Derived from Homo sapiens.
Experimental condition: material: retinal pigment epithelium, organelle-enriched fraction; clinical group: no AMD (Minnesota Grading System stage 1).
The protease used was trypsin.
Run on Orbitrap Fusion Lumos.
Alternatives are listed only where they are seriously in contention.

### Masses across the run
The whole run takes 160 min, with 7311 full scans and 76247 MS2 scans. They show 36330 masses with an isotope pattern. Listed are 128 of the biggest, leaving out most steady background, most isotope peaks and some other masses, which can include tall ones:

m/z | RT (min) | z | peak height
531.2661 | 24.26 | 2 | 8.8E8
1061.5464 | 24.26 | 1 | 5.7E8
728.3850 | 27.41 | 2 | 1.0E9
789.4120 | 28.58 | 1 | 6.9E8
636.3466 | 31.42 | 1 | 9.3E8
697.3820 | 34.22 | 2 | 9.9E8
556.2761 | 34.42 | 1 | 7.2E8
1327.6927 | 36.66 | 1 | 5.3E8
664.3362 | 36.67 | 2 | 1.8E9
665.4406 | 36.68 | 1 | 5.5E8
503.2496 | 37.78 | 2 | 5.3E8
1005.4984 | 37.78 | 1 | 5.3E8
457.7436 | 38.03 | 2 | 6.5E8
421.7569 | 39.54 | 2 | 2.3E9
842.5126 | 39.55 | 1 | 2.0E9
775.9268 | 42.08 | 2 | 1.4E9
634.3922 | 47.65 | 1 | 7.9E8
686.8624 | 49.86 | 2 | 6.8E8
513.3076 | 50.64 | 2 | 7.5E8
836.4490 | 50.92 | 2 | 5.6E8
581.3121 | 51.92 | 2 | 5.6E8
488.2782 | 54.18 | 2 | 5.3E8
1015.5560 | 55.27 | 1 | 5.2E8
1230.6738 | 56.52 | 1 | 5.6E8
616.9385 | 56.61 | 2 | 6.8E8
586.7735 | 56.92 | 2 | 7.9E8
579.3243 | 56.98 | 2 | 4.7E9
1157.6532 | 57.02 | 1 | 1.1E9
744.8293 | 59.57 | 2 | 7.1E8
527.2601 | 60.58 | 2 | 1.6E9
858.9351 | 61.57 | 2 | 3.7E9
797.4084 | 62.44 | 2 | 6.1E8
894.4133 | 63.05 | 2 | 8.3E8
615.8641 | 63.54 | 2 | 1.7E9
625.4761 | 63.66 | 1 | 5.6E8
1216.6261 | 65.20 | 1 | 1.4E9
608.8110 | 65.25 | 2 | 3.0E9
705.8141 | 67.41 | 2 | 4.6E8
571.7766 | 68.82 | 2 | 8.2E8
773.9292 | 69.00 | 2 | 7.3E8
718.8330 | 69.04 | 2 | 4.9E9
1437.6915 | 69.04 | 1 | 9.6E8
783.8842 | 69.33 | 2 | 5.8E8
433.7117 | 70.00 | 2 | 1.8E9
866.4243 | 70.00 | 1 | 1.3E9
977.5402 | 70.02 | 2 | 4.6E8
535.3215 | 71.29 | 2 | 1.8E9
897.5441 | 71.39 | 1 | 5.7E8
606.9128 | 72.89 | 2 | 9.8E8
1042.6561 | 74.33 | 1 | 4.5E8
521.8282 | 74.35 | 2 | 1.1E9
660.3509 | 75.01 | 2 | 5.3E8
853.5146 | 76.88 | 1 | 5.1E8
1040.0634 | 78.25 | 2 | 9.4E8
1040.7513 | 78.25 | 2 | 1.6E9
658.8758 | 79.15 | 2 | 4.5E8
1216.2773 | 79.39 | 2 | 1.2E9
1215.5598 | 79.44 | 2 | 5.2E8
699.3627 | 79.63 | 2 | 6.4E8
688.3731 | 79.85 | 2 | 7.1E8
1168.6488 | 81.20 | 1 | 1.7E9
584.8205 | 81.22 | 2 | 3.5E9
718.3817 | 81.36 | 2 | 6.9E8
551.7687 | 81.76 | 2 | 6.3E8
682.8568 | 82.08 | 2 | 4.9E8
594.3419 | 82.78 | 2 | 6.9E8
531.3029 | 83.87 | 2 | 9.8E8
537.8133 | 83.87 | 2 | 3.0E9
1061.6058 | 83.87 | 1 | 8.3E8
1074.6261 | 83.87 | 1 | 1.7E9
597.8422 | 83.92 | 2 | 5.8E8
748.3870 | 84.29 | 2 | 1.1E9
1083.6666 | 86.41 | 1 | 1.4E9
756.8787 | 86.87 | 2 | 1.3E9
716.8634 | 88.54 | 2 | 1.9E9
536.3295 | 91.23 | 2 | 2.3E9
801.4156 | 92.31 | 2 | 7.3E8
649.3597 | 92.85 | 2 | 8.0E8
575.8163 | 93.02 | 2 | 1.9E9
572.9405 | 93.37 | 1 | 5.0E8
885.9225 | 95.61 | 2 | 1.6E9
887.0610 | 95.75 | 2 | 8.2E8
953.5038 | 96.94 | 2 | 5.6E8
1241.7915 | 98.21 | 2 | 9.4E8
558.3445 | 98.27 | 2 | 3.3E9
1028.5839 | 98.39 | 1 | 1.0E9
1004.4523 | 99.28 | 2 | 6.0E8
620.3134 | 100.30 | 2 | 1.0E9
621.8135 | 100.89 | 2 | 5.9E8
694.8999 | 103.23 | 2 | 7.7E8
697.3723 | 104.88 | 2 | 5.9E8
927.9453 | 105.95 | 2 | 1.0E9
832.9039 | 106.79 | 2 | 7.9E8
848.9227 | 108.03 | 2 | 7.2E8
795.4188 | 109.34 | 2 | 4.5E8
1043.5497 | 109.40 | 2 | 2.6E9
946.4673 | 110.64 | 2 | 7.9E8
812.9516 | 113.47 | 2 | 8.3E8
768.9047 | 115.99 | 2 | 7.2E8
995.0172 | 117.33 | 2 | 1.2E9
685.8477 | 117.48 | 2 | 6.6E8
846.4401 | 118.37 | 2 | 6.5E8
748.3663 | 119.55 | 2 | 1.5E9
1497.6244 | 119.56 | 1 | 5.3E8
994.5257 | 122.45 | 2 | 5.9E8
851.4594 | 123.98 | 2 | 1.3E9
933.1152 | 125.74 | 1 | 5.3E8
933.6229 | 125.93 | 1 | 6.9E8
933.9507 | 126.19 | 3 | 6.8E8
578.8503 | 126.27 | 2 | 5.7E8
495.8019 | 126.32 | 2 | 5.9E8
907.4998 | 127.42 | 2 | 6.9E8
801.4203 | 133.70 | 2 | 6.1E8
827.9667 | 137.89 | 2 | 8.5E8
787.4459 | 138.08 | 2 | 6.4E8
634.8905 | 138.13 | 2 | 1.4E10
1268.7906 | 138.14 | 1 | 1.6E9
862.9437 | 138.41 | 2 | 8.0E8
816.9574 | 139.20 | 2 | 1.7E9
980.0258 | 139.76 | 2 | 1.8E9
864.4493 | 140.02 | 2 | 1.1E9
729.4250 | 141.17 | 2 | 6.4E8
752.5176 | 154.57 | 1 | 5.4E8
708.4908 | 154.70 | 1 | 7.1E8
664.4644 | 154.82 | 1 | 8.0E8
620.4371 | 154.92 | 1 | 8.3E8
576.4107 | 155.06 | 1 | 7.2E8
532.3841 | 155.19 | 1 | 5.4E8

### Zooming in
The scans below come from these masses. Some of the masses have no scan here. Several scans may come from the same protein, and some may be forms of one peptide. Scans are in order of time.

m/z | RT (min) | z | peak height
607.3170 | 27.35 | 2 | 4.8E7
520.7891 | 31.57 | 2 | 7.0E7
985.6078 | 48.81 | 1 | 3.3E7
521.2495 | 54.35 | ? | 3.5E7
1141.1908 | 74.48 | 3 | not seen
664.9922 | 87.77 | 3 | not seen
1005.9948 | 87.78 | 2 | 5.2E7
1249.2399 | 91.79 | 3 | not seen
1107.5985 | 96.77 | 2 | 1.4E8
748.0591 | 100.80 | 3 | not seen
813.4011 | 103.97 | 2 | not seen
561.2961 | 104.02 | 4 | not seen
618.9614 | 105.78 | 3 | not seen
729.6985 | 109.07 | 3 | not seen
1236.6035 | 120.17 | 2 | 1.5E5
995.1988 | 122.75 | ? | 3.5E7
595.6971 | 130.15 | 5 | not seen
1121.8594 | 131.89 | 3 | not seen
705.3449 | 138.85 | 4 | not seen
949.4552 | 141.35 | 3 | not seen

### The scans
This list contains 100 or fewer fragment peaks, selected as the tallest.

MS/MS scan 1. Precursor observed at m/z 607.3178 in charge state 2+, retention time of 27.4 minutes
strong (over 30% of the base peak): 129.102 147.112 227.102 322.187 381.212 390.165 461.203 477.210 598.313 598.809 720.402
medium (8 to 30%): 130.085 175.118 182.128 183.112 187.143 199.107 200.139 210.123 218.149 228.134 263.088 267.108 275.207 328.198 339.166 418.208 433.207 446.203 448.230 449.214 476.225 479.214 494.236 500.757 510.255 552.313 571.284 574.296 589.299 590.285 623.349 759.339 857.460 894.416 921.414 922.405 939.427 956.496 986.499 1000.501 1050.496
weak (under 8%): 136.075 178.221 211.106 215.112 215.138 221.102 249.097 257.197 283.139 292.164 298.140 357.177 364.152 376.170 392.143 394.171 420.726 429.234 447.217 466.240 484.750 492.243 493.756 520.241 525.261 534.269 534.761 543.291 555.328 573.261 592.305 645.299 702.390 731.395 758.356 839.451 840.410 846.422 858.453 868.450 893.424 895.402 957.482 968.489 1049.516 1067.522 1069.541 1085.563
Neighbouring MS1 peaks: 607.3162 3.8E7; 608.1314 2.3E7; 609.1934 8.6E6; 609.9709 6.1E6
Best hit: QVEHPAGGYKK (99%)
Peaks accounted for: 129.10 -> y1-H2O, 130.09 -> y1-NH3, 136.08 -> imm Y, 147.11 -> y1, 200.14 -> a2, 210.12 -> b2-H2O, 211.11 -> b2-NH3, 228.13 -> b2, 249.10 -> EH-H2O internal, 257.20 -> y2-H2O, 267.11 -> EH internal, 275.21 -> y2, 283.14 -> PAGG internal, 292.16 -> YK internal, 339.17 -> b3-H2O, 357.18 -> b3, 420.73 -> y8-NH3++, 429.23 -> y8++, 446.20 -> PAGGY internal, 466.24 -> a4, 476.23 -> b4-H2O, 477.21 -> b4-NH3, 484.75 -> y9-H2O++, 493.76 -> y9++, 494.24 -> b4, 525.26 -> b10-H2O++, 534.27 -> b10++, 543.29 -> y10++, 552.31 -> y5, 574.30 -> PAGGYK internal, 598.31 -> prec-H2O++, 598.81 -> prec-NH3++, 623.35 -> y6, 645.30 -> b6-NH3, 720.40 -> y7, 758.36 -> b8-H2O, 759.34 -> b8-NH3, 857.46 -> y8, 921.41 -> b9-H2O, 922.41 -> b9-NH3, 939.43 -> b9, 968.49 -> y9-H2O, 986.50 -> y9, 1049.52 -> b10-H2O, 1050.50 -> b10-NH3, 1067.52 -> b10, 1085.56 -> y10

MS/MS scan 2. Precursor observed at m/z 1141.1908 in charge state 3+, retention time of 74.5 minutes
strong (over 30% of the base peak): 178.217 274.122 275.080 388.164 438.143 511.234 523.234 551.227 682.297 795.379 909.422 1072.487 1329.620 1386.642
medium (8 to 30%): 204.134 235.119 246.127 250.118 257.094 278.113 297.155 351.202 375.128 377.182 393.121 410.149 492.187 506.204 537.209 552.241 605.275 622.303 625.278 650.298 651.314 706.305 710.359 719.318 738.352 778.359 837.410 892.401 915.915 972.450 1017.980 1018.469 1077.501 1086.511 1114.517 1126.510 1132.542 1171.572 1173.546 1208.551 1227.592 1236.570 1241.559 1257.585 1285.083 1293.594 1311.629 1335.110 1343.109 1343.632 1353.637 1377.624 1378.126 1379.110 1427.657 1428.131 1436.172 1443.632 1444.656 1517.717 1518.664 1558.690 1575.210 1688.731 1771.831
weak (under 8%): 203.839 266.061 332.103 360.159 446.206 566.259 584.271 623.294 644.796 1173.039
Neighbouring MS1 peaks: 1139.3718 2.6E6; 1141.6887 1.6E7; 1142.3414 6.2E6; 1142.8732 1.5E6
Best hit: LC[Carbamidomethyl]NYVSVNGATAHPHIENDGTVYNIGNC[Carbamidomethyl]FGK (99%)
Peaks accounted for: 204.13 -> y2, 235.12 -> HP internal, 246.13 -> a2, 250.12 -> NY-CO internal, 274.12 -> b2, 275.08 -> C[Carbamidomethyl]N internal, 278.11 -> NY internal, 332.10 -> GNC[Carbamidomethyl] internal, 351.20 -> y3, 377.18 -> NYV internal, 388.16 -> b3, 438.14 -> C[Carbamidomethyl]NY internal, 511.23 -> y4, 523.23 -> a4, 537.21 -> C[Carbamidomethyl]NYV internal, 551.23 -> b4, 622.30 -> a5, 625.28 -> y5, 650.30 -> b5, 682.30 -> y6, 719.32 -> b6-H2O, 778.36 -> y7-NH3, 795.38 -> y7, 892.40 -> y8-NH3, 909.42 -> y8, 1017.98 -> y18++, 1072.49 -> y9, 1077.50 -> y19-H2O++, 1086.51 -> y19++, 1171.57 -> y10, 1236.57 -> y23++, 1285.08 -> y24-NH3++, 1293.59 -> y24++, 1311.63 -> y12-H2O, 1329.62 -> y12, 1343.11 -> y25++, 1377.62 -> y26-H2O++, 1378.13 -> y26-NH3++, 1386.64 -> y26++, 1427.66 -> y27-NH3++, 1436.17 -> y27++, 1444.66 -> y13, 1517.72 -> y28++, 1558.69 -> y14

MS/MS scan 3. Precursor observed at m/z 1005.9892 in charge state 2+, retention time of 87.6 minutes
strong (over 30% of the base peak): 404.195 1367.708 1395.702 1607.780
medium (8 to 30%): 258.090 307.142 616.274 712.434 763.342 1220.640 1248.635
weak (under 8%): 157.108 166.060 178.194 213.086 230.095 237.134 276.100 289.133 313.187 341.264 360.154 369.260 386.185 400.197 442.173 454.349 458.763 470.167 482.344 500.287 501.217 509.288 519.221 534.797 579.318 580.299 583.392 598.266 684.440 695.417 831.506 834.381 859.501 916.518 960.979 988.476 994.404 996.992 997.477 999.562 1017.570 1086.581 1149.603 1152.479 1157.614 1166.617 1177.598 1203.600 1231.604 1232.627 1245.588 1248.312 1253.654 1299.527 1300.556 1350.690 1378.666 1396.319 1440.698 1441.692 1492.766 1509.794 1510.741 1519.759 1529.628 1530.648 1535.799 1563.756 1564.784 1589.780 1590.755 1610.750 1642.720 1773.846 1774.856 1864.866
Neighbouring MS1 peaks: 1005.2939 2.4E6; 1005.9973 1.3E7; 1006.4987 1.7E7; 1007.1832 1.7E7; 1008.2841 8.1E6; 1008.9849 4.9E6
Best hit: RIVITEFGTC[Carbamidomethyl]AFPDPC[Carbamidomethyl]K (99%)
Peaks accounted for: 213.09 -> PD internal, 230.10 -> PC[Carbamidomethyl]-CO internal, 258.09 -> PC[Carbamidomethyl] internal, 289.13 -> y2-H2O, 307.14 -> y2, 341.26 -> a3, 360.15 -> FPD internal, 369.26 -> b3, 386.19 -> y3-H2O, 404.20 -> y3, 454.35 -> a4, 458.76 -> b8++, 470.17 -> PDPC[Carbamidomethyl] internal, 482.34 -> b4, 500.29 -> b9-H2O++, 509.29 -> b9++, 519.22 -> y4, 580.30 -> b10-H2O++, 583.39 -> b5, 598.27 -> y5-H2O, 616.27 -> y5, 684.44 -> a6, 712.43 -> b6, 763.34 -> y6, 831.51 -> a7, 834.38 -> y7, 859.50 -> b7, 916.52 -> b8, 994.40 -> y8, 996.99 -> prec-H2O++, 997.48 -> prec-NH3++, 999.56 -> b9-H2O, 1017.57 -> b9, 1149.60 -> a10, 1152.48 -> y10, 1177.60 -> b10, 1220.64 -> a11, 1231.60 -> b11-NH3, 1248.64 -> b11, 1367.71 -> a12, 1378.67 -> b12-NH3, 1395.70 -> b12, 1492.77 -> b13, 1529.63 -> y13, 1589.78 -> b14-H2O, 1590.76 -> b14-NH3, 1607.78 -> b14, 1642.72 -> y14, 1864.87 -> b16
Likely also present: VHYENNSPFLTITSMTR [z=2] - 237.13 -> b2, 400.20 -> b3, 1166.62 -> y10, 1253.65 -> y11, 1773.85 -> y15

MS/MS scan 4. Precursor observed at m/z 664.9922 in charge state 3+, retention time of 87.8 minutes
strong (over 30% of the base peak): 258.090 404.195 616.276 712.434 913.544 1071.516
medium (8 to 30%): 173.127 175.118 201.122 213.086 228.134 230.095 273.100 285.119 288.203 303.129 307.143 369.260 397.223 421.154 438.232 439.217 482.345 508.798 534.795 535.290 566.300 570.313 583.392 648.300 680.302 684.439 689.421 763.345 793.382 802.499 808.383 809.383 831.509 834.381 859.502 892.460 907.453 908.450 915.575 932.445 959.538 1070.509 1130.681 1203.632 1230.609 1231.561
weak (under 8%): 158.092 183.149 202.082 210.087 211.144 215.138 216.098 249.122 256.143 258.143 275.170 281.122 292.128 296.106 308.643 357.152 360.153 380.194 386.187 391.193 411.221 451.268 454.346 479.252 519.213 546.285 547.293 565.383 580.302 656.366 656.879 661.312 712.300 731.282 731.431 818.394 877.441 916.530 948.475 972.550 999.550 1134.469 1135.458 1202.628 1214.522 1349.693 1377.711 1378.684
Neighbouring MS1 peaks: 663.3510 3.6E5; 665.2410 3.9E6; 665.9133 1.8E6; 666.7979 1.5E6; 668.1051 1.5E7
Relative to scan 3, this peptide measures about 18.01 Da lighter. Shared peaks include that scan's b6, b7, b8, y2, y3, y5, y6 and y7. Moved by the same mass: scan 3's b9 to 999.55, b12 to 1377.71, y10 to 1134.47.
Best hit: RIVITEFGT[Dehydrated]C[Carbamidomethyl]AFPDPC[Carbamidomethyl]K (90%)
Peaks accounted for: 307.14 -> y2, 308.64 -> y5++, 360.15 -> FPD internal, 369.26 -> b3, 386.19 -> y3-H2O, 404.20 -> y3, 454.35 -> a4, 482.35 -> b4, 565.38 -> b5-H2O, 580.30 -> b10++, 583.39 -> b5, 616.28 -> y5, 684.44 -> a6, 712.43 -> b6, 763.35 -> y6, 831.51 -> a7, 834.38 -> y7, 859.50 -> b7, 916.53 -> b8, 999.55 -> b9, 1134.47 -> y10, 1377.71 -> b12

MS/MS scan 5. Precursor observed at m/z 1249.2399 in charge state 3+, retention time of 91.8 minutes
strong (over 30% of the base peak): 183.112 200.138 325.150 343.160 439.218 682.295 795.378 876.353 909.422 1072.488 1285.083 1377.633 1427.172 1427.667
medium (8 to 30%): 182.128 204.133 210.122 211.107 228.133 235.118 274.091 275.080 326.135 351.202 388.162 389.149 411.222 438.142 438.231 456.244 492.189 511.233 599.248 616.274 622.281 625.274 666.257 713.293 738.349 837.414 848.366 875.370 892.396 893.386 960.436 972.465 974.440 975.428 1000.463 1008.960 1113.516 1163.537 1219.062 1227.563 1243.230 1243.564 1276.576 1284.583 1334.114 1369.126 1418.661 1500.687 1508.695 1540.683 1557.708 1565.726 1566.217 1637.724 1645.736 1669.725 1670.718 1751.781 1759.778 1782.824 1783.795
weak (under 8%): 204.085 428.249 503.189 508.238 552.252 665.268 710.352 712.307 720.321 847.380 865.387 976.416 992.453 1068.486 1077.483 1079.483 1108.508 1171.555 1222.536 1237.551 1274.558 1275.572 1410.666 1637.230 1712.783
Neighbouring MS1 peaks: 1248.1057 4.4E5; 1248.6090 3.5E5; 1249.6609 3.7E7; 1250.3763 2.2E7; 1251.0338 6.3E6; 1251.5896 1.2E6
Relative to scan 2, the neutral mass is about 324.15 Da heavier. The peaks in common include scan 2's y3, y4, y5, y6, y7, y8, y9 and y10.
Best hit: QVDLC[Carbamidomethyl]NYVSVNGATAHPHIEND[Dehydrated]GTVYNIGNC[Carbamidomethyl]FGK (70%); else QVDLC[Carbamidomethyl]NYVSVNGATAHPHIENDGT[Dehydrated]VYNIGNC[Carbamidomethyl]FGK (15%)
Positional isomers that this scan does not fully resolve.
Peaks accounted for, taking the likeliest candidate: 200.14 -> a2, 204.13 -> y2, 210.12 -> b2-H2O, 211.11 -> b2-NH3, 228.13 -> b2, 235.12 -> HP internal, 275.08 -> C[Carbamidomethyl]N internal, 325.15 -> b3-H2O, 326.14 -> b3-NH3, 343.16 -> b3, 351.20 -> y3, 388.16 -> LC[Carbamidomethyl]N internal, 389.15 -> DLC[Carbamidomethyl] internal, 428.25 -> a4, 438.14 -> C[Carbamidomethyl]NY internal, 438.23 -> b4-H2O, 439.22 -> b4-NH3, 456.24 -> b4, 503.19 -> DLC[Carbamidomethyl]N internal, 511.23 -> y4, 599.25 -> b5-NH3, 616.27 -> b5, 625.27 -> y5, 665.27 -> y6-NH3, 682.30 -> y6, 712.31 -> b6-H2O, 713.29 -> b6-NH3, 795.38 -> y7, 865.39 -> b16++, 875.37 -> b7-H2O, 876.35 -> b7-NH3, 892.40 -> y8-NH3, 893.39 -> b7, 909.42 -> y8, 960.44 -> y17++, 974.44 -> b8-H2O, 975.43 -> b8-NH3, 992.45 -> b8, 1000.46 -> y18-NH3++, 1008.96 -> y18++, 1068.49 -> y19-H2O++, 1072.49 -> y9, 1077.48 -> y19++, 1079.48 -> b9, 1163.54 -> y21++, 1171.56 -> y10, 1219.06 -> y23-NH3++, 1227.56 -> y23++, 1237.55 -> b23++, 1243.23 -> prec-H2O+++, 1243.56 -> prec-NH3+++, 1275.57 -> b11-NH3, 1284.58 -> y24++, 1285.08 -> y24++ isotope, 1334.11 -> y25++, 1369.13 -> y26-NH3++, 1377.63 -> y26++, 1418.66 -> y27-NH3++, 1427.17 -> y27++, 1427.67 -> y27++ isotope, 1508.70 -> y28++, 1540.68 -> y14, 1565.73 -> y29++, 1566.22 -> y29++ isotope, 1637.23 -> y30-NH3++, 1637.72 -> y30-NH3++ isotope, 1645.74 -> y30++, 1669.73 -> y15, 1670.72 -> y15 isotope, 1712.78 -> b16-NH3, 1759.78 -> y32++, 1782.82 -> y16

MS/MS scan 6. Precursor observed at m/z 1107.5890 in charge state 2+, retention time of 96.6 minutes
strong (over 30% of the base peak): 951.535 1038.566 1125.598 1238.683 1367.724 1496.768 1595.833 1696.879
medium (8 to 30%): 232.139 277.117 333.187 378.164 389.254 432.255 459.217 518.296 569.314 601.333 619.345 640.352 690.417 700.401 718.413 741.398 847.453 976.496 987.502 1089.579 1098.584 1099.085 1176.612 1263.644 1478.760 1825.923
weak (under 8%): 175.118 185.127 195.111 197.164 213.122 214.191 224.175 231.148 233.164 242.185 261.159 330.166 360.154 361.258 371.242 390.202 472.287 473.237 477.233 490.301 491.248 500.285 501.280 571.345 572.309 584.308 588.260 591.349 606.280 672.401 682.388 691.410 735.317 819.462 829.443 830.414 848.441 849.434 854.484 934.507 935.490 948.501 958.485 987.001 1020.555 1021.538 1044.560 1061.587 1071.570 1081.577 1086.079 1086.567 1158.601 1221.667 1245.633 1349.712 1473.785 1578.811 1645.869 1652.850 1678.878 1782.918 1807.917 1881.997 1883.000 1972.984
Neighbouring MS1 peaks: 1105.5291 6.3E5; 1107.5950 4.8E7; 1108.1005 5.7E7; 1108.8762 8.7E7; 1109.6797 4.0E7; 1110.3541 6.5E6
Best hit: KLFETVEELSSPLTAHVTGR (99%)
Peaks accounted for: 175.12 -> y1, 214.19 -> a2, 224.18 -> b2-H2O, 232.14 -> y2, 233.16 -> LF-CO internal, 242.19 -> b2, 261.16 -> LF internal, 277.12 -> FE internal, 330.17 -> ETV internal, 333.19 -> y3, 360.15 -> FET-H2O internal, 361.26 -> a3, 371.24 -> b3-H2O, 378.16 -> FET internal, 389.25 -> b3, 390.20 -> LFE internal, 432.26 -> y4, 477.23 -> FETV internal, 490.30 -> a4, 491.25 -> LFET internal, 500.29 -> b4-H2O, 518.30 -> b4, 569.31 -> y5, 591.35 -> a5, 601.33 -> b5-H2O, 619.35 -> b5, 640.35 -> y6, 690.42 -> a6, 700.40 -> b6-H2O, 718.41 -> b6, 741.40 -> y7, 819.46 -> a7, 829.44 -> b7-H2O, 847.45 -> b7, 854.48 -> y8, 934.51 -> y9-NH3, 948.50 -> a8, 951.54 -> y9, 958.49 -> b8-H2O, 976.50 -> b8, 987.00 -> y18++, 987.50 -> y18++ isotope, 1021.54 -> y10-NH3, 1038.57 -> y10, 1061.59 -> a9, 1071.57 -> b9-H2O, 1089.58 -> b9, 1098.58 -> prec-H2O++, 1099.09 -> prec-NH3++, 1125.60 -> y11, 1158.60 -> b10-H2O, 1176.61 -> b10, 1238.68 -> y12, 1245.63 -> b11-H2O, 1263.64 -> b11, 1349.71 -> y13-H2O, 1367.72 -> y13, 1473.79 -> b13, 1478.76 -> y14-H2O, 1496.77 -> y14, 1578.81 -> y15-NH3, 1595.83 -> y15, 1645.87 -> b15, 1678.88 -> y16-H2O, 1696.88 -> y16, 1782.92 -> b16, 1807.92 -> y17-H2O, 1825.92 -> y17, 1882.00 -> b17, 1883.00 -> b17 isotope, 1972.98 -> y18

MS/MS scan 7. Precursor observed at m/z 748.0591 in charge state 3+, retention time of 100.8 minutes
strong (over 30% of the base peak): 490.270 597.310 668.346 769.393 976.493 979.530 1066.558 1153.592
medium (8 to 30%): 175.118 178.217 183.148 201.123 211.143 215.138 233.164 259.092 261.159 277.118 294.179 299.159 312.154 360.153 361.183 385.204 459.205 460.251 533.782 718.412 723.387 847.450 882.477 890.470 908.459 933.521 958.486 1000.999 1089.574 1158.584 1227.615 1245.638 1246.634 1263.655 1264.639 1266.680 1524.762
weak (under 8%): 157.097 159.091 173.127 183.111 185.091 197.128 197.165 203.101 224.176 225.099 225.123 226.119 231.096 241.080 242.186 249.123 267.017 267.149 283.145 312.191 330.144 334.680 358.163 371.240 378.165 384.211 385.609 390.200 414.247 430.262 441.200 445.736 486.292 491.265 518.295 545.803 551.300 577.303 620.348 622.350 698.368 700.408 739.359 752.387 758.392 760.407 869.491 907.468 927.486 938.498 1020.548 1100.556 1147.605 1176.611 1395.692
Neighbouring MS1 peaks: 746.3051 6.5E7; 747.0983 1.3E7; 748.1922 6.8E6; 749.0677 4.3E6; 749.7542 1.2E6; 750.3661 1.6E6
Relative to scan 6, the neutral mass is about 27.99 Da heavier. Recurring here: that scan's b4, b6, b7, b8, b9, b10, b11 and y1. Moved by the same mass: that scan's y3 to 361.18, y4 to 460.25, y5 to 597.31, y6 to 668.35, y7 to 769.39.
Best hit: KLFETVEELSSPLTAHVT[Formyl]GR (85%)
Peaks accounted for: 157.10 -> SP-CO internal, 173.13 -> TV-CO internal, 175.12 -> y1, 183.11 -> TV-H2O internal, 183.15 -> PL-CO internal, 185.09 -> SP internal, 197.13 -> LT-H2O internal, 201.12 -> TV internal, 203.10 -> ET-CO internal, 211.14 -> PL internal, 215.14 -> LT internal, 224.18 -> b2-H2O, 231.10 -> ET internal, 233.16 -> LF-CO internal, 241.08 -> EE-H2O internal, 242.19 -> b2, 249.12 -> FE-CO internal, 259.09 -> EE internal, 261.16 -> LF internal, 277.12 -> FE internal, 294.18 -> PLT-H2O internal, 299.16 -> y5++, 312.19 -> PLT internal, 334.68 -> y6++, 358.16 -> VEE internal, 360.15 -> FET-H2O internal, 361.18 -> y3, 371.24 -> b3-H2O, 378.17 -> FET internal, 385.20 -> y7++, 390.20 -> LFE internal, 459.21 -> ETVE internal, 460.25 -> y4, 490.27 -> y9++, 518.30 -> b4, 533.78 -> y10++, 577.30 -> y11++, 597.31 -> y5, 668.35 -> y6, 698.37 -> y13++, 700.41 -> b6-H2O, 718.41 -> b6, 769.39 -> y7, 847.45 -> b7, 882.48 -> y8, 958.49 -> b8-H2O, 976.49 -> b8, 979.53 -> y9, 1001.00 -> y18++, 1066.56 -> y10, 1089.57 -> b9, 1153.59 -> y11, 1176.61 -> b10, 1245.64 -> b11-H2O, 1246.63 -> b11-H2O isotope, 1263.66 -> b11, 1266.68 -> y12, 1524.76 -> y14

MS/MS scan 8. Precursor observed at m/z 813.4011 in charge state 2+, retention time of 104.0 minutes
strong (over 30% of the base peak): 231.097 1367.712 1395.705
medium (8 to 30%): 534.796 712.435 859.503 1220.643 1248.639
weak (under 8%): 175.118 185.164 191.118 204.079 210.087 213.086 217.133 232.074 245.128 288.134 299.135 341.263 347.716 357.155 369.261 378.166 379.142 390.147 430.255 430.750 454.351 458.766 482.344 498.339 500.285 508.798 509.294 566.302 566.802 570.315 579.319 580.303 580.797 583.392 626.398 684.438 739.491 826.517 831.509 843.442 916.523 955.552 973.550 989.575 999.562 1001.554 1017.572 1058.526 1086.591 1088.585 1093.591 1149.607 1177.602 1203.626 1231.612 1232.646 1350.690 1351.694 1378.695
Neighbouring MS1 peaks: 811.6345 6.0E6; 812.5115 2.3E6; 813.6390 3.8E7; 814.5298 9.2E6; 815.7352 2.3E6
Against scan 3, this peptide measures about 385.18 Da lighter. Shared peaks include that scan's b7, b8, b8++, b9, b9++, b10, b11 and b12. Moved by the same mass: scan 3's y5 to 231.10 (y2 here), y6 to 378.17 (y3 here).
Best hit: RIVITEFGTC[Carbamidomethyl]AFPD (99%)
Peaks accounted for: 204.08 -> C[Carbamidomethyl]A-CO internal, 213.09 -> y2-H2O, 217.13 -> FP-CO internal, 231.10 -> y2, 232.07 -> C[Carbamidomethyl]A internal, 245.13 -> FP internal, 341.26 -> a3, 369.26 -> b3, 378.17 -> y3, 379.14 -> C[Carbamidomethyl]AF internal, 390.15 -> GTC[Carbamidomethyl]A internal, 430.26 -> b7++, 454.35 -> a4, 458.77 -> b8++, 482.34 -> b4, 500.29 -> b9-H2O++, 509.29 -> b9++, 580.30 -> b10-H2O++, 580.80 -> b10-NH3++, 583.39 -> b5, 684.44 -> a6, 712.44 -> b6, 831.51 -> a7, 859.50 -> b7, 916.52 -> b8, 989.58 -> a9, 999.56 -> b9-H2O, 1017.57 -> b9, 1149.61 -> a10, 1177.60 -> b10, 1220.64 -> a11, 1231.61 -> b11-NH3, 1248.64 -> b11, 1367.71 -> a12, 1395.71 -> b12

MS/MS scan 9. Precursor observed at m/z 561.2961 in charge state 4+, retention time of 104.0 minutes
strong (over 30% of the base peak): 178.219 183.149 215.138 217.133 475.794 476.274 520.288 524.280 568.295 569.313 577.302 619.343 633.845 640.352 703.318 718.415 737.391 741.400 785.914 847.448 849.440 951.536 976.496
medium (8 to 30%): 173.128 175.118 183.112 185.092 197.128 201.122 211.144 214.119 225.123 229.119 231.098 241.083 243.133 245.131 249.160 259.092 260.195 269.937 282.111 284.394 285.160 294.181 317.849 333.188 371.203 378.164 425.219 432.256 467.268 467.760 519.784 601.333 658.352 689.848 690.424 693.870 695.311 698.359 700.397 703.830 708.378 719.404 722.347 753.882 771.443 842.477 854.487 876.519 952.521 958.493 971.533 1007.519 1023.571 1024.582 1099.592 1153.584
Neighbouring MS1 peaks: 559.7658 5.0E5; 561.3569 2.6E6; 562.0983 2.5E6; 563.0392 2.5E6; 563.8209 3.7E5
The same neutral mass as scan 7, in a different charge state, but 3 min later. A modification may sit on another residue here, which would move the fragments between the two sites. Recurring here: scan 7's b6, b7, b8, y1, y11, y11++ and y13++.
Best hit: KLFETVEELS[Formyl]SPLTAHVTGR (75%); else KLFETVEELSS[Formyl]PLTAHVTGR (15%)
Positional isomers that this scan does not fully resolve.
Peaks accounted for, taking the likeliest candidate: 173.13 -> TV-CO internal, 175.12 -> y1, 183.11 -> TV-H2O internal, 183.15 -> PL-CO internal, 185.09 -> SP internal, 197.13 -> LT-H2O internal, 201.12 -> TV internal, 211.14 -> PL internal, 214.12 -> y6+++, 215.14 -> LT internal, 225.12 -> EL-H2O internal, 229.12 -> VE internal, 231.10 -> ET internal, 241.08 -> EE-H2O internal, 243.13 -> EL internal, 259.09 -> EE internal, 285.16 -> y5++, 317.85 -> y9+++, 333.19 -> y3, 371.20 -> y7++, 378.16 -> FET internal, 432.26 -> y4, 467.27 -> y9-H2O++, 467.76 -> y9-NH3++, 476.27 -> y9++, 519.78 -> y10++, 520.29 -> PLTAH internal, 568.30 -> y11-H2O++, 569.31 -> y5, 577.30 -> y11++, 601.33 -> b5-H2O, 619.34 -> b5, 633.85 -> y12++, 640.35 -> y6, 689.85 -> y13-NH3++, 698.36 -> y13++, 700.40 -> b6-H2O, 718.42 -> b6, 741.40 -> y7, 753.88 -> y14-H2O++, 847.45 -> b7, 854.49 -> y8, 951.54 -> y9, 958.49 -> b8-H2O, 976.50 -> b8, 1153.58 -> y11

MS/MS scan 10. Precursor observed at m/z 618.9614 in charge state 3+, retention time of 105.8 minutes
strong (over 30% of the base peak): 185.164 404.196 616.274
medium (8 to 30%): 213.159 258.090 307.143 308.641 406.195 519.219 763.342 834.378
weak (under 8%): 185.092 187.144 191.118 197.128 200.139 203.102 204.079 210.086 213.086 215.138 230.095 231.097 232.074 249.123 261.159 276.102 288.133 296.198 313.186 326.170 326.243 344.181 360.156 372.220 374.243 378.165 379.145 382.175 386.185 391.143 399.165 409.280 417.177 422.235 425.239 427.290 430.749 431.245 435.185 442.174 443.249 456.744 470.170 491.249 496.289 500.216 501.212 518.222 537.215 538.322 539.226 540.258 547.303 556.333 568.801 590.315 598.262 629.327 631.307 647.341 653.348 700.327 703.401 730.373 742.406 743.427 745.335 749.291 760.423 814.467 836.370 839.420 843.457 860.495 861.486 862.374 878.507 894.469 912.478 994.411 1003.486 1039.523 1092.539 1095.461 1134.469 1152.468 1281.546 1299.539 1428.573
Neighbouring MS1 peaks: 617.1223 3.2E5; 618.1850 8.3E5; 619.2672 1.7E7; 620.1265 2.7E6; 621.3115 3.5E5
Relative to scan 3, the neutral mass is about 156.10 Da lighter. Shared peaks include scan 3's y2, y3, y4, y5, y6, y7, y8 and y10. Shifted by that mass: scan 3's b3 to 213.16 (b2 here), b4 to 326.24 (b3 here), b5 to 427.29 (b4 here), b6 to 556.33 (b5 here), b7 to 703.40 (b6 here).
Best hit: IVITEFGTC[Carbamidomethyl]AFPDPC[Carbamidomethyl]K (99%)
Peaks accounted for: 185.09 -> PD-CO internal, 185.16 -> a2, 187.14 -> IT-CO internal, 197.13 -> IT-H2O internal, 203.10 -> TE-CO internal, 204.08 -> C[Carbamidomethyl]A-CO internal, 213.09 -> PD internal, 213.16 -> b2, 215.14 -> IT internal, 230.10 -> PC[Carbamidomethyl]-CO internal, 231.10 -> TE internal, 232.07 -> C[Carbamidomethyl]A internal, 258.09 -> PC[Carbamidomethyl] internal, 307.14 -> y2, 308.64 -> y5++, 326.17 -> ITE-H2O internal, 326.24 -> b3, 344.18 -> ITE internal, 360.16 -> FPD internal, 378.17 -> TEF internal, 379.15 -> C[Carbamidomethyl]AF internal, 382.18 -> y6++, 386.19 -> y3-H2O, 404.20 -> y3, 409.28 -> b4-H2O, 427.29 -> b4, 435.19 -> TEFG internal, 443.25 -> VITE internal, 470.17 -> PDPC[Carbamidomethyl] internal, 491.25 -> ITEF internal, 501.21 -> y4-H2O, 519.22 -> y4, 538.32 -> b5-H2O, 539.23 -> y9-H2O++, 556.33 -> b5, 598.26 -> y5-H2O, 616.27 -> y5, 703.40 -> b6, 742.41 -> b7-H2O, 745.34 -> y6-H2O, 760.42 -> b7, 763.34 -> y6, 834.38 -> y7, 843.46 -> b8-H2O, 994.41 -> y8, 1003.49 -> b9-H2O, 1092.54 -> b10, 1095.46 -> y9, 1134.47 -> y10-H2O, 1152.47 -> y10, 1281.55 -> y11-H2O, 1299.54 -> y11

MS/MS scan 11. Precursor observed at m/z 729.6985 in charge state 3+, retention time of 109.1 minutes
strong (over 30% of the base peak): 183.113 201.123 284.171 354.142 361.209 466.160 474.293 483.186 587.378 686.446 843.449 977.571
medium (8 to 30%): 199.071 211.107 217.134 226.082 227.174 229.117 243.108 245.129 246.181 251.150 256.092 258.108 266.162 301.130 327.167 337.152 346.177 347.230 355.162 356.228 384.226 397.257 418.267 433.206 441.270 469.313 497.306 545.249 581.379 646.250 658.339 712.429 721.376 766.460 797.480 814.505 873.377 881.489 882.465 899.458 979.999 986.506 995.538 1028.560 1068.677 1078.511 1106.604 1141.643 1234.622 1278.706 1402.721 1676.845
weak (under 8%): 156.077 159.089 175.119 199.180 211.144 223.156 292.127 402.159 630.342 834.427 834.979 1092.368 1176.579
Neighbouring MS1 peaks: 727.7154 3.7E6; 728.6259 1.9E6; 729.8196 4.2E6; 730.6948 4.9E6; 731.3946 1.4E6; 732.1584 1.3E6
Best hit: EVGSEPFYHLFDGQALLHK (99%)
Peaks accounted for: 201.12 -> a2, 211.11 -> b2-H2O, 229.12 -> b2, 266.16 -> y2-H2O, 284.17 -> y2, 355.16 -> b4-H2O, 397.26 -> y3, 581.38 -> y5, 658.34 -> PFYHL internal, 721.38 -> y12++, 766.46 -> y7, 834.43 -> y14-H2O++, 843.45 -> y14++, 881.49 -> y8, 899.46 -> y15-NH3++, 980.00 -> y17++, 1028.56 -> y9, 1141.64 -> y10, 1278.71 -> y11

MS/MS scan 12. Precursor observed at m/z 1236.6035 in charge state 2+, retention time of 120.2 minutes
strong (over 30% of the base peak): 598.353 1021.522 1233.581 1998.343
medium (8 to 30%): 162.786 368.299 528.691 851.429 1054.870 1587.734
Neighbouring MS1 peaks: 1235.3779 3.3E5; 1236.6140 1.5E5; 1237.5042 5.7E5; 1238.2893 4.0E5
Best hit: IVITEFGTC[Carbamidomethyl]AFPDPC[Carbamidomethyl]KNIFSR (60%)
Peaks accounted for: 1021.52 -> b9, 1233.58 -> y10

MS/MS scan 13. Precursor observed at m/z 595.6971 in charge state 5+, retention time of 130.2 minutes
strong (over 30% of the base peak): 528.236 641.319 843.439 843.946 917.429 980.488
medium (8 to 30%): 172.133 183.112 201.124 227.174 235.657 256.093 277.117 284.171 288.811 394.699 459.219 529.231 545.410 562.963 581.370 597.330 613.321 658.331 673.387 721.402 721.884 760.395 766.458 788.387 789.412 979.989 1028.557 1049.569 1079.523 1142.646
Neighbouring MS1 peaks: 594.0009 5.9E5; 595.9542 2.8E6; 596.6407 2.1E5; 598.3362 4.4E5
Compared with scan 11, the neutral mass is about 787.38 Da heavier. The peaks in common include scan 11's y2, y5, y7, y9, y14++ and y17++.
Best hit: RC[Carbamidomethyl]GPGLFEVGSEPFYHLFDGQALLHK (90%)
Peaks accounted for: 227.17 -> LL internal, 277.12 -> FE internal, 284.17 -> y2, 394.70 -> b7++, 459.22 -> b8++, 528.24 -> b5, 581.37 -> y5, 613.32 -> a6, 641.32 -> b6, 658.33 -> PFYHL internal, 760.40 -> a7, 766.46 -> y7, 788.39 -> b7, 843.44 -> y14++, 843.95 -> y14++ isotope, 917.43 -> b8, 979.99 -> y17++, 980.49 -> y17++ isotope, 1028.56 -> y9

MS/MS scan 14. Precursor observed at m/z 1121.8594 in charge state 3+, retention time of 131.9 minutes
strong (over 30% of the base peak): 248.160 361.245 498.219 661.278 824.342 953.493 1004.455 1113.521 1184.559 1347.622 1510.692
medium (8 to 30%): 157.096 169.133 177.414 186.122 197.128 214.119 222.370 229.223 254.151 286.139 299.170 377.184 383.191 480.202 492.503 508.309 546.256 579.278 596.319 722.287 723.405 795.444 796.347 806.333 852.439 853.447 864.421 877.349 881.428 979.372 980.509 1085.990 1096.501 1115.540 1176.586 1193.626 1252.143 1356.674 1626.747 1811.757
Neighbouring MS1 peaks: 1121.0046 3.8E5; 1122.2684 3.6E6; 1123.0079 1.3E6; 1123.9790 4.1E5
Best hit: GVEVTD[Dehydrated]NALVNVYPVGEDYYAC[Carbamidomethyl]TETNFITK (65%); else GVEVT[Dehydrated]DNALVNVYPVGEDYYAC[Carbamidomethyl]TETNFITK (25%)
Positional isomers that this scan does not fully resolve.
Peaks accounted for, taking the likeliest candidate: 157.10 -> b2, 169.13 -> PV-CO internal, 186.12 -> VN-CO internal, 197.13 -> PV internal, 214.12 -> VN internal, 248.16 -> y2, 254.15 -> PVG internal, 286.14 -> b3, 299.17 -> NAL internal, 361.25 -> y3, 377.18 -> NVY internal, 383.19 -> PVGE internal, 498.22 -> PVGED internal, 508.31 -> y4, 661.28 -> PVGEDY internal, 723.41 -> y6, 852.44 -> y7, 864.42 -> b9-NH3, 881.43 -> b9, 953.49 -> y8, 980.51 -> b10, 1004.46 -> y17++, 1085.99 -> y18++, 1096.50 -> y9-NH3, 1113.52 -> y9, 1176.59 -> b12-NH3, 1184.56 -> y10, 1193.63 -> b12, 1347.62 -> y11, 1356.67 -> b13, 1510.69 -> y12, 1811.76 -> y15

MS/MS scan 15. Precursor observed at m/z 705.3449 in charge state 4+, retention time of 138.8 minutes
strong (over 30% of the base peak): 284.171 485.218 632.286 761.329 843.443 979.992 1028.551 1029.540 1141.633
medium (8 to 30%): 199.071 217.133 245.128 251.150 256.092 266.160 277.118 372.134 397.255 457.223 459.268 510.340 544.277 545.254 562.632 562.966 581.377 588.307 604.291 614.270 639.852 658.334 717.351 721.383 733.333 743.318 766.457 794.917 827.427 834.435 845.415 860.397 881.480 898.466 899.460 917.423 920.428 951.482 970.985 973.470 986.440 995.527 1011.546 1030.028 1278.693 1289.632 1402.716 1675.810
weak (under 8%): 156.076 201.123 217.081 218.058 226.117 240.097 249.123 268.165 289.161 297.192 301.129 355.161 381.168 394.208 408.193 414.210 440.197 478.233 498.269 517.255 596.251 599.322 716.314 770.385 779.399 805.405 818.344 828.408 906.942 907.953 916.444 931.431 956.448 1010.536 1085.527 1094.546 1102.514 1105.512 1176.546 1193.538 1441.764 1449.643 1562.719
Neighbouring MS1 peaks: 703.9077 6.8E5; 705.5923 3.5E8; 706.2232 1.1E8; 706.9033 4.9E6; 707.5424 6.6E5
Compared with scan 13, this peptide measures about 156.10 Da lighter. The peaks in common include that scan's y2, y5, y7, y9, y14++ and y17++. Moved by the same mass: scan 13's b5 to 372.13 (b4 here), b6 to 485.22 (b5 here), b7 to 632.29 (b6 here), b8 to 761.33 (b7 here).
Best hit: C[Carbamidomethyl]GPGLFEVGSEPFYHLFDGQALLHK (99%)
Peaks accounted for: 199.07 -> SE-H2O internal, 217.08 -> SE internal, 217.13 -> PF-CO internal, 218.06 -> b2, 245.13 -> PF internal, 249.12 -> FE-CO internal, 251.15 -> HL internal, 266.16 -> y2-H2O, 268.17 -> PGL internal, 277.12 -> FE internal, 284.17 -> y2, 301.13 -> YH internal, 372.13 -> b4, 397.26 -> y3, 408.19 -> PFY internal, 414.21 -> YHL internal, 457.22 -> a5, 485.22 -> b5, 510.34 -> y4, 544.28 -> PGLFE internal, 545.25 -> PFYH internal, 562.63 -> y14+++, 562.97 -> y14+++ isotope, 581.38 -> y5, 604.29 -> a6, 614.27 -> b6-H2O, 632.29 -> b6, 639.85 -> y11++, 658.33 -> PFYHL internal, 721.38 -> y12++, 733.33 -> a7, 743.32 -> b7-H2O, 761.33 -> b7, 766.46 -> y7, 794.92 -> y13++, 805.41 -> PFYHLF internal, 834.44 -> y14-H2O++, 843.44 -> y14++, 860.40 -> b8, 881.48 -> y8, 917.42 -> b9, 951.48 -> y16++, 970.99 -> y17-H2O++, 979.99 -> y17++, 986.44 -> b10-H2O, 1010.54 -> y9-H2O, 1028.55 -> y9, 1085.53 -> y19-NH3++, 1141.63 -> y10, 1278.69 -> y11, 1441.76 -> y12
Likely also present: TPMGIVLDALEQQEEGINR [z=3] - 289.16 -> y2, 459.27 -> y4, 588.31 -> y5, 599.32 -> b6, 717.35 -> y6, 845.42 -> y7, 898.47 -> b9, 973.47 -> y8, 1102.51 -> y9

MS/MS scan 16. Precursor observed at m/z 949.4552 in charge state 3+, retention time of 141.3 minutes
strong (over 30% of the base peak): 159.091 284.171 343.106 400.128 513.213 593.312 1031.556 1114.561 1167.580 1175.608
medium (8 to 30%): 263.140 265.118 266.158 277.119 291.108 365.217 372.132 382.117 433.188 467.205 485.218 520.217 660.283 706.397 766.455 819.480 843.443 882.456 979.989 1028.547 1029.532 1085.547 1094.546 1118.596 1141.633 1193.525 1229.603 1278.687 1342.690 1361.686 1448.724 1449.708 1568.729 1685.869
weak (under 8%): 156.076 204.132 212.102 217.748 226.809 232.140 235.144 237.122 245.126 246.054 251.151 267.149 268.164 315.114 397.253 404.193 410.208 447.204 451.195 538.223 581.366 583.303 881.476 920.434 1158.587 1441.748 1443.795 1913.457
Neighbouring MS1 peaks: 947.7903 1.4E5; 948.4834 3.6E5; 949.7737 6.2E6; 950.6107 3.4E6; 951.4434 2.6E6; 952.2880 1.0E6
Relative to scan 15, this peptide measures about 27.99 Da heavier. The peaks in common include scan 15's y7, y8, y9, y10, y11, y12, y14++ and y17++. Moved by the same mass: that scan's b2 to 246.05, b4 to 400.13, b5 to 513.21, b6 to 660.28.
Best hit: [Formyl]-C[Carbamidomethyl]GPGLFEVGSEPFYHLFDGQALLHK (90%)
Peaks accounted for: 212.10 -> GPG internal, 245.13 -> PF internal, 246.05 -> b2, 251.15 -> HL internal, 266.16 -> y2-H2O, 267.15 -> y2-NH3, 268.16 -> PGL internal, 277.12 -> FE internal, 284.17 -> y2, 315.11 -> a3, 343.11 -> b3, 372.13 -> a4, 382.12 -> b4-H2O, 397.25 -> y3, 400.13 -> b4, 485.22 -> a5, 513.21 -> b5, 581.37 -> y5, 660.28 -> b6, 766.46 -> y7, 843.44 -> y14++, 881.48 -> y8, 979.99 -> y17++, 1028.55 -> y9, 1029.53 -> y18++, 1085.55 -> y19-NH3++, 1141.63 -> y10, 1158.59 -> y20-H2O++, 1167.58 -> y20++, 1278.69 -> y11, 1441.75 -> y12, 1685.87 -> y14

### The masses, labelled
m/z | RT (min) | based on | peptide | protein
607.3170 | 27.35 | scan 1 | QVEHPAGGYKK | RPE65
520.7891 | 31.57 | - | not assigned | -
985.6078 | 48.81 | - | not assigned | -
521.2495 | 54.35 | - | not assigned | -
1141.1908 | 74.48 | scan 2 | LC[Carbamidomethyl]NYVSVNGATAHPHIENDGTVYNIGNC[Carbamidomethyl]FGK | RPE65
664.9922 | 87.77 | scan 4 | RIVITEFGT[Dehydrated]C[Carbamidomethyl]AFPDPC[Carbamidomethyl]K | RPE65
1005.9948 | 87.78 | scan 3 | RIVITEFGTC[Carbamidomethyl]AFPDPC[Carbamidomethyl]K | RPE65
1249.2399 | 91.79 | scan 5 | QVDLC[Carbamidomethyl]NYVSVNGATAHPHIEND[Dehydrated]GTVYNIGNC[Carbamidomethyl]FGK (site uncertain) | RPE65
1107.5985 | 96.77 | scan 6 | KLFETVEELSSPLTAHVTGR | RPE65
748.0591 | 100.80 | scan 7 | KLFETVEELSSPLTAHVT[Formyl]GR | RPE65
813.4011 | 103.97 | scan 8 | RIVITEFGTC[Carbamidomethyl]AFPD | RPE65
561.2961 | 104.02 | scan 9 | KLFETVEELS[Formyl]SPLTAHVTGR (site uncertain) | RPE65
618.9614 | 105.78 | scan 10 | IVITEFGTC[Carbamidomethyl]AFPDPC[Carbamidomethyl]K | RPE65
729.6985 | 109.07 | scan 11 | EVGSEPFYHLFDGQALLHK | RPE65
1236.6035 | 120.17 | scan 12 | IVITEFGTC[Carbamidomethyl]AFPDPC[Carbamidomethyl]KNIFSR (uncertain) | RPE65, if the peptide is right
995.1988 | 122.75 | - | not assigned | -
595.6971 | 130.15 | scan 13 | RC[Carbamidomethyl]GPGLFEVGSEPFYHLFDGQALLHK | RPE65
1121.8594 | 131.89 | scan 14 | GVEVTD[Dehydrated]NALVNVYPVGEDYYAC[Carbamidomethyl]TETNFITK (site uncertain) | RPE65
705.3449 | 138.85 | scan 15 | C[Carbamidomethyl]GPGLFEVGSEPFYHLFDGQALLHK | RPE65
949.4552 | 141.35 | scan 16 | [Formyl]-C[Carbamidomethyl]GPGLFEVGSEPFYHLFDGQALLHK | RPE65

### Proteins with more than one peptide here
- Scans 1, 2, 3, 4, 5, 6, 7, 8, 9, 10, 11, 13, 14, 15 and 16: 11 peptides of Retinoid isomerohydrolase (RPE65, Q16518). These scans cover residues 4-33, 44-69, 97-113, 125-154 and 165-198 of its 533 residues. Scan 12 may belong here too.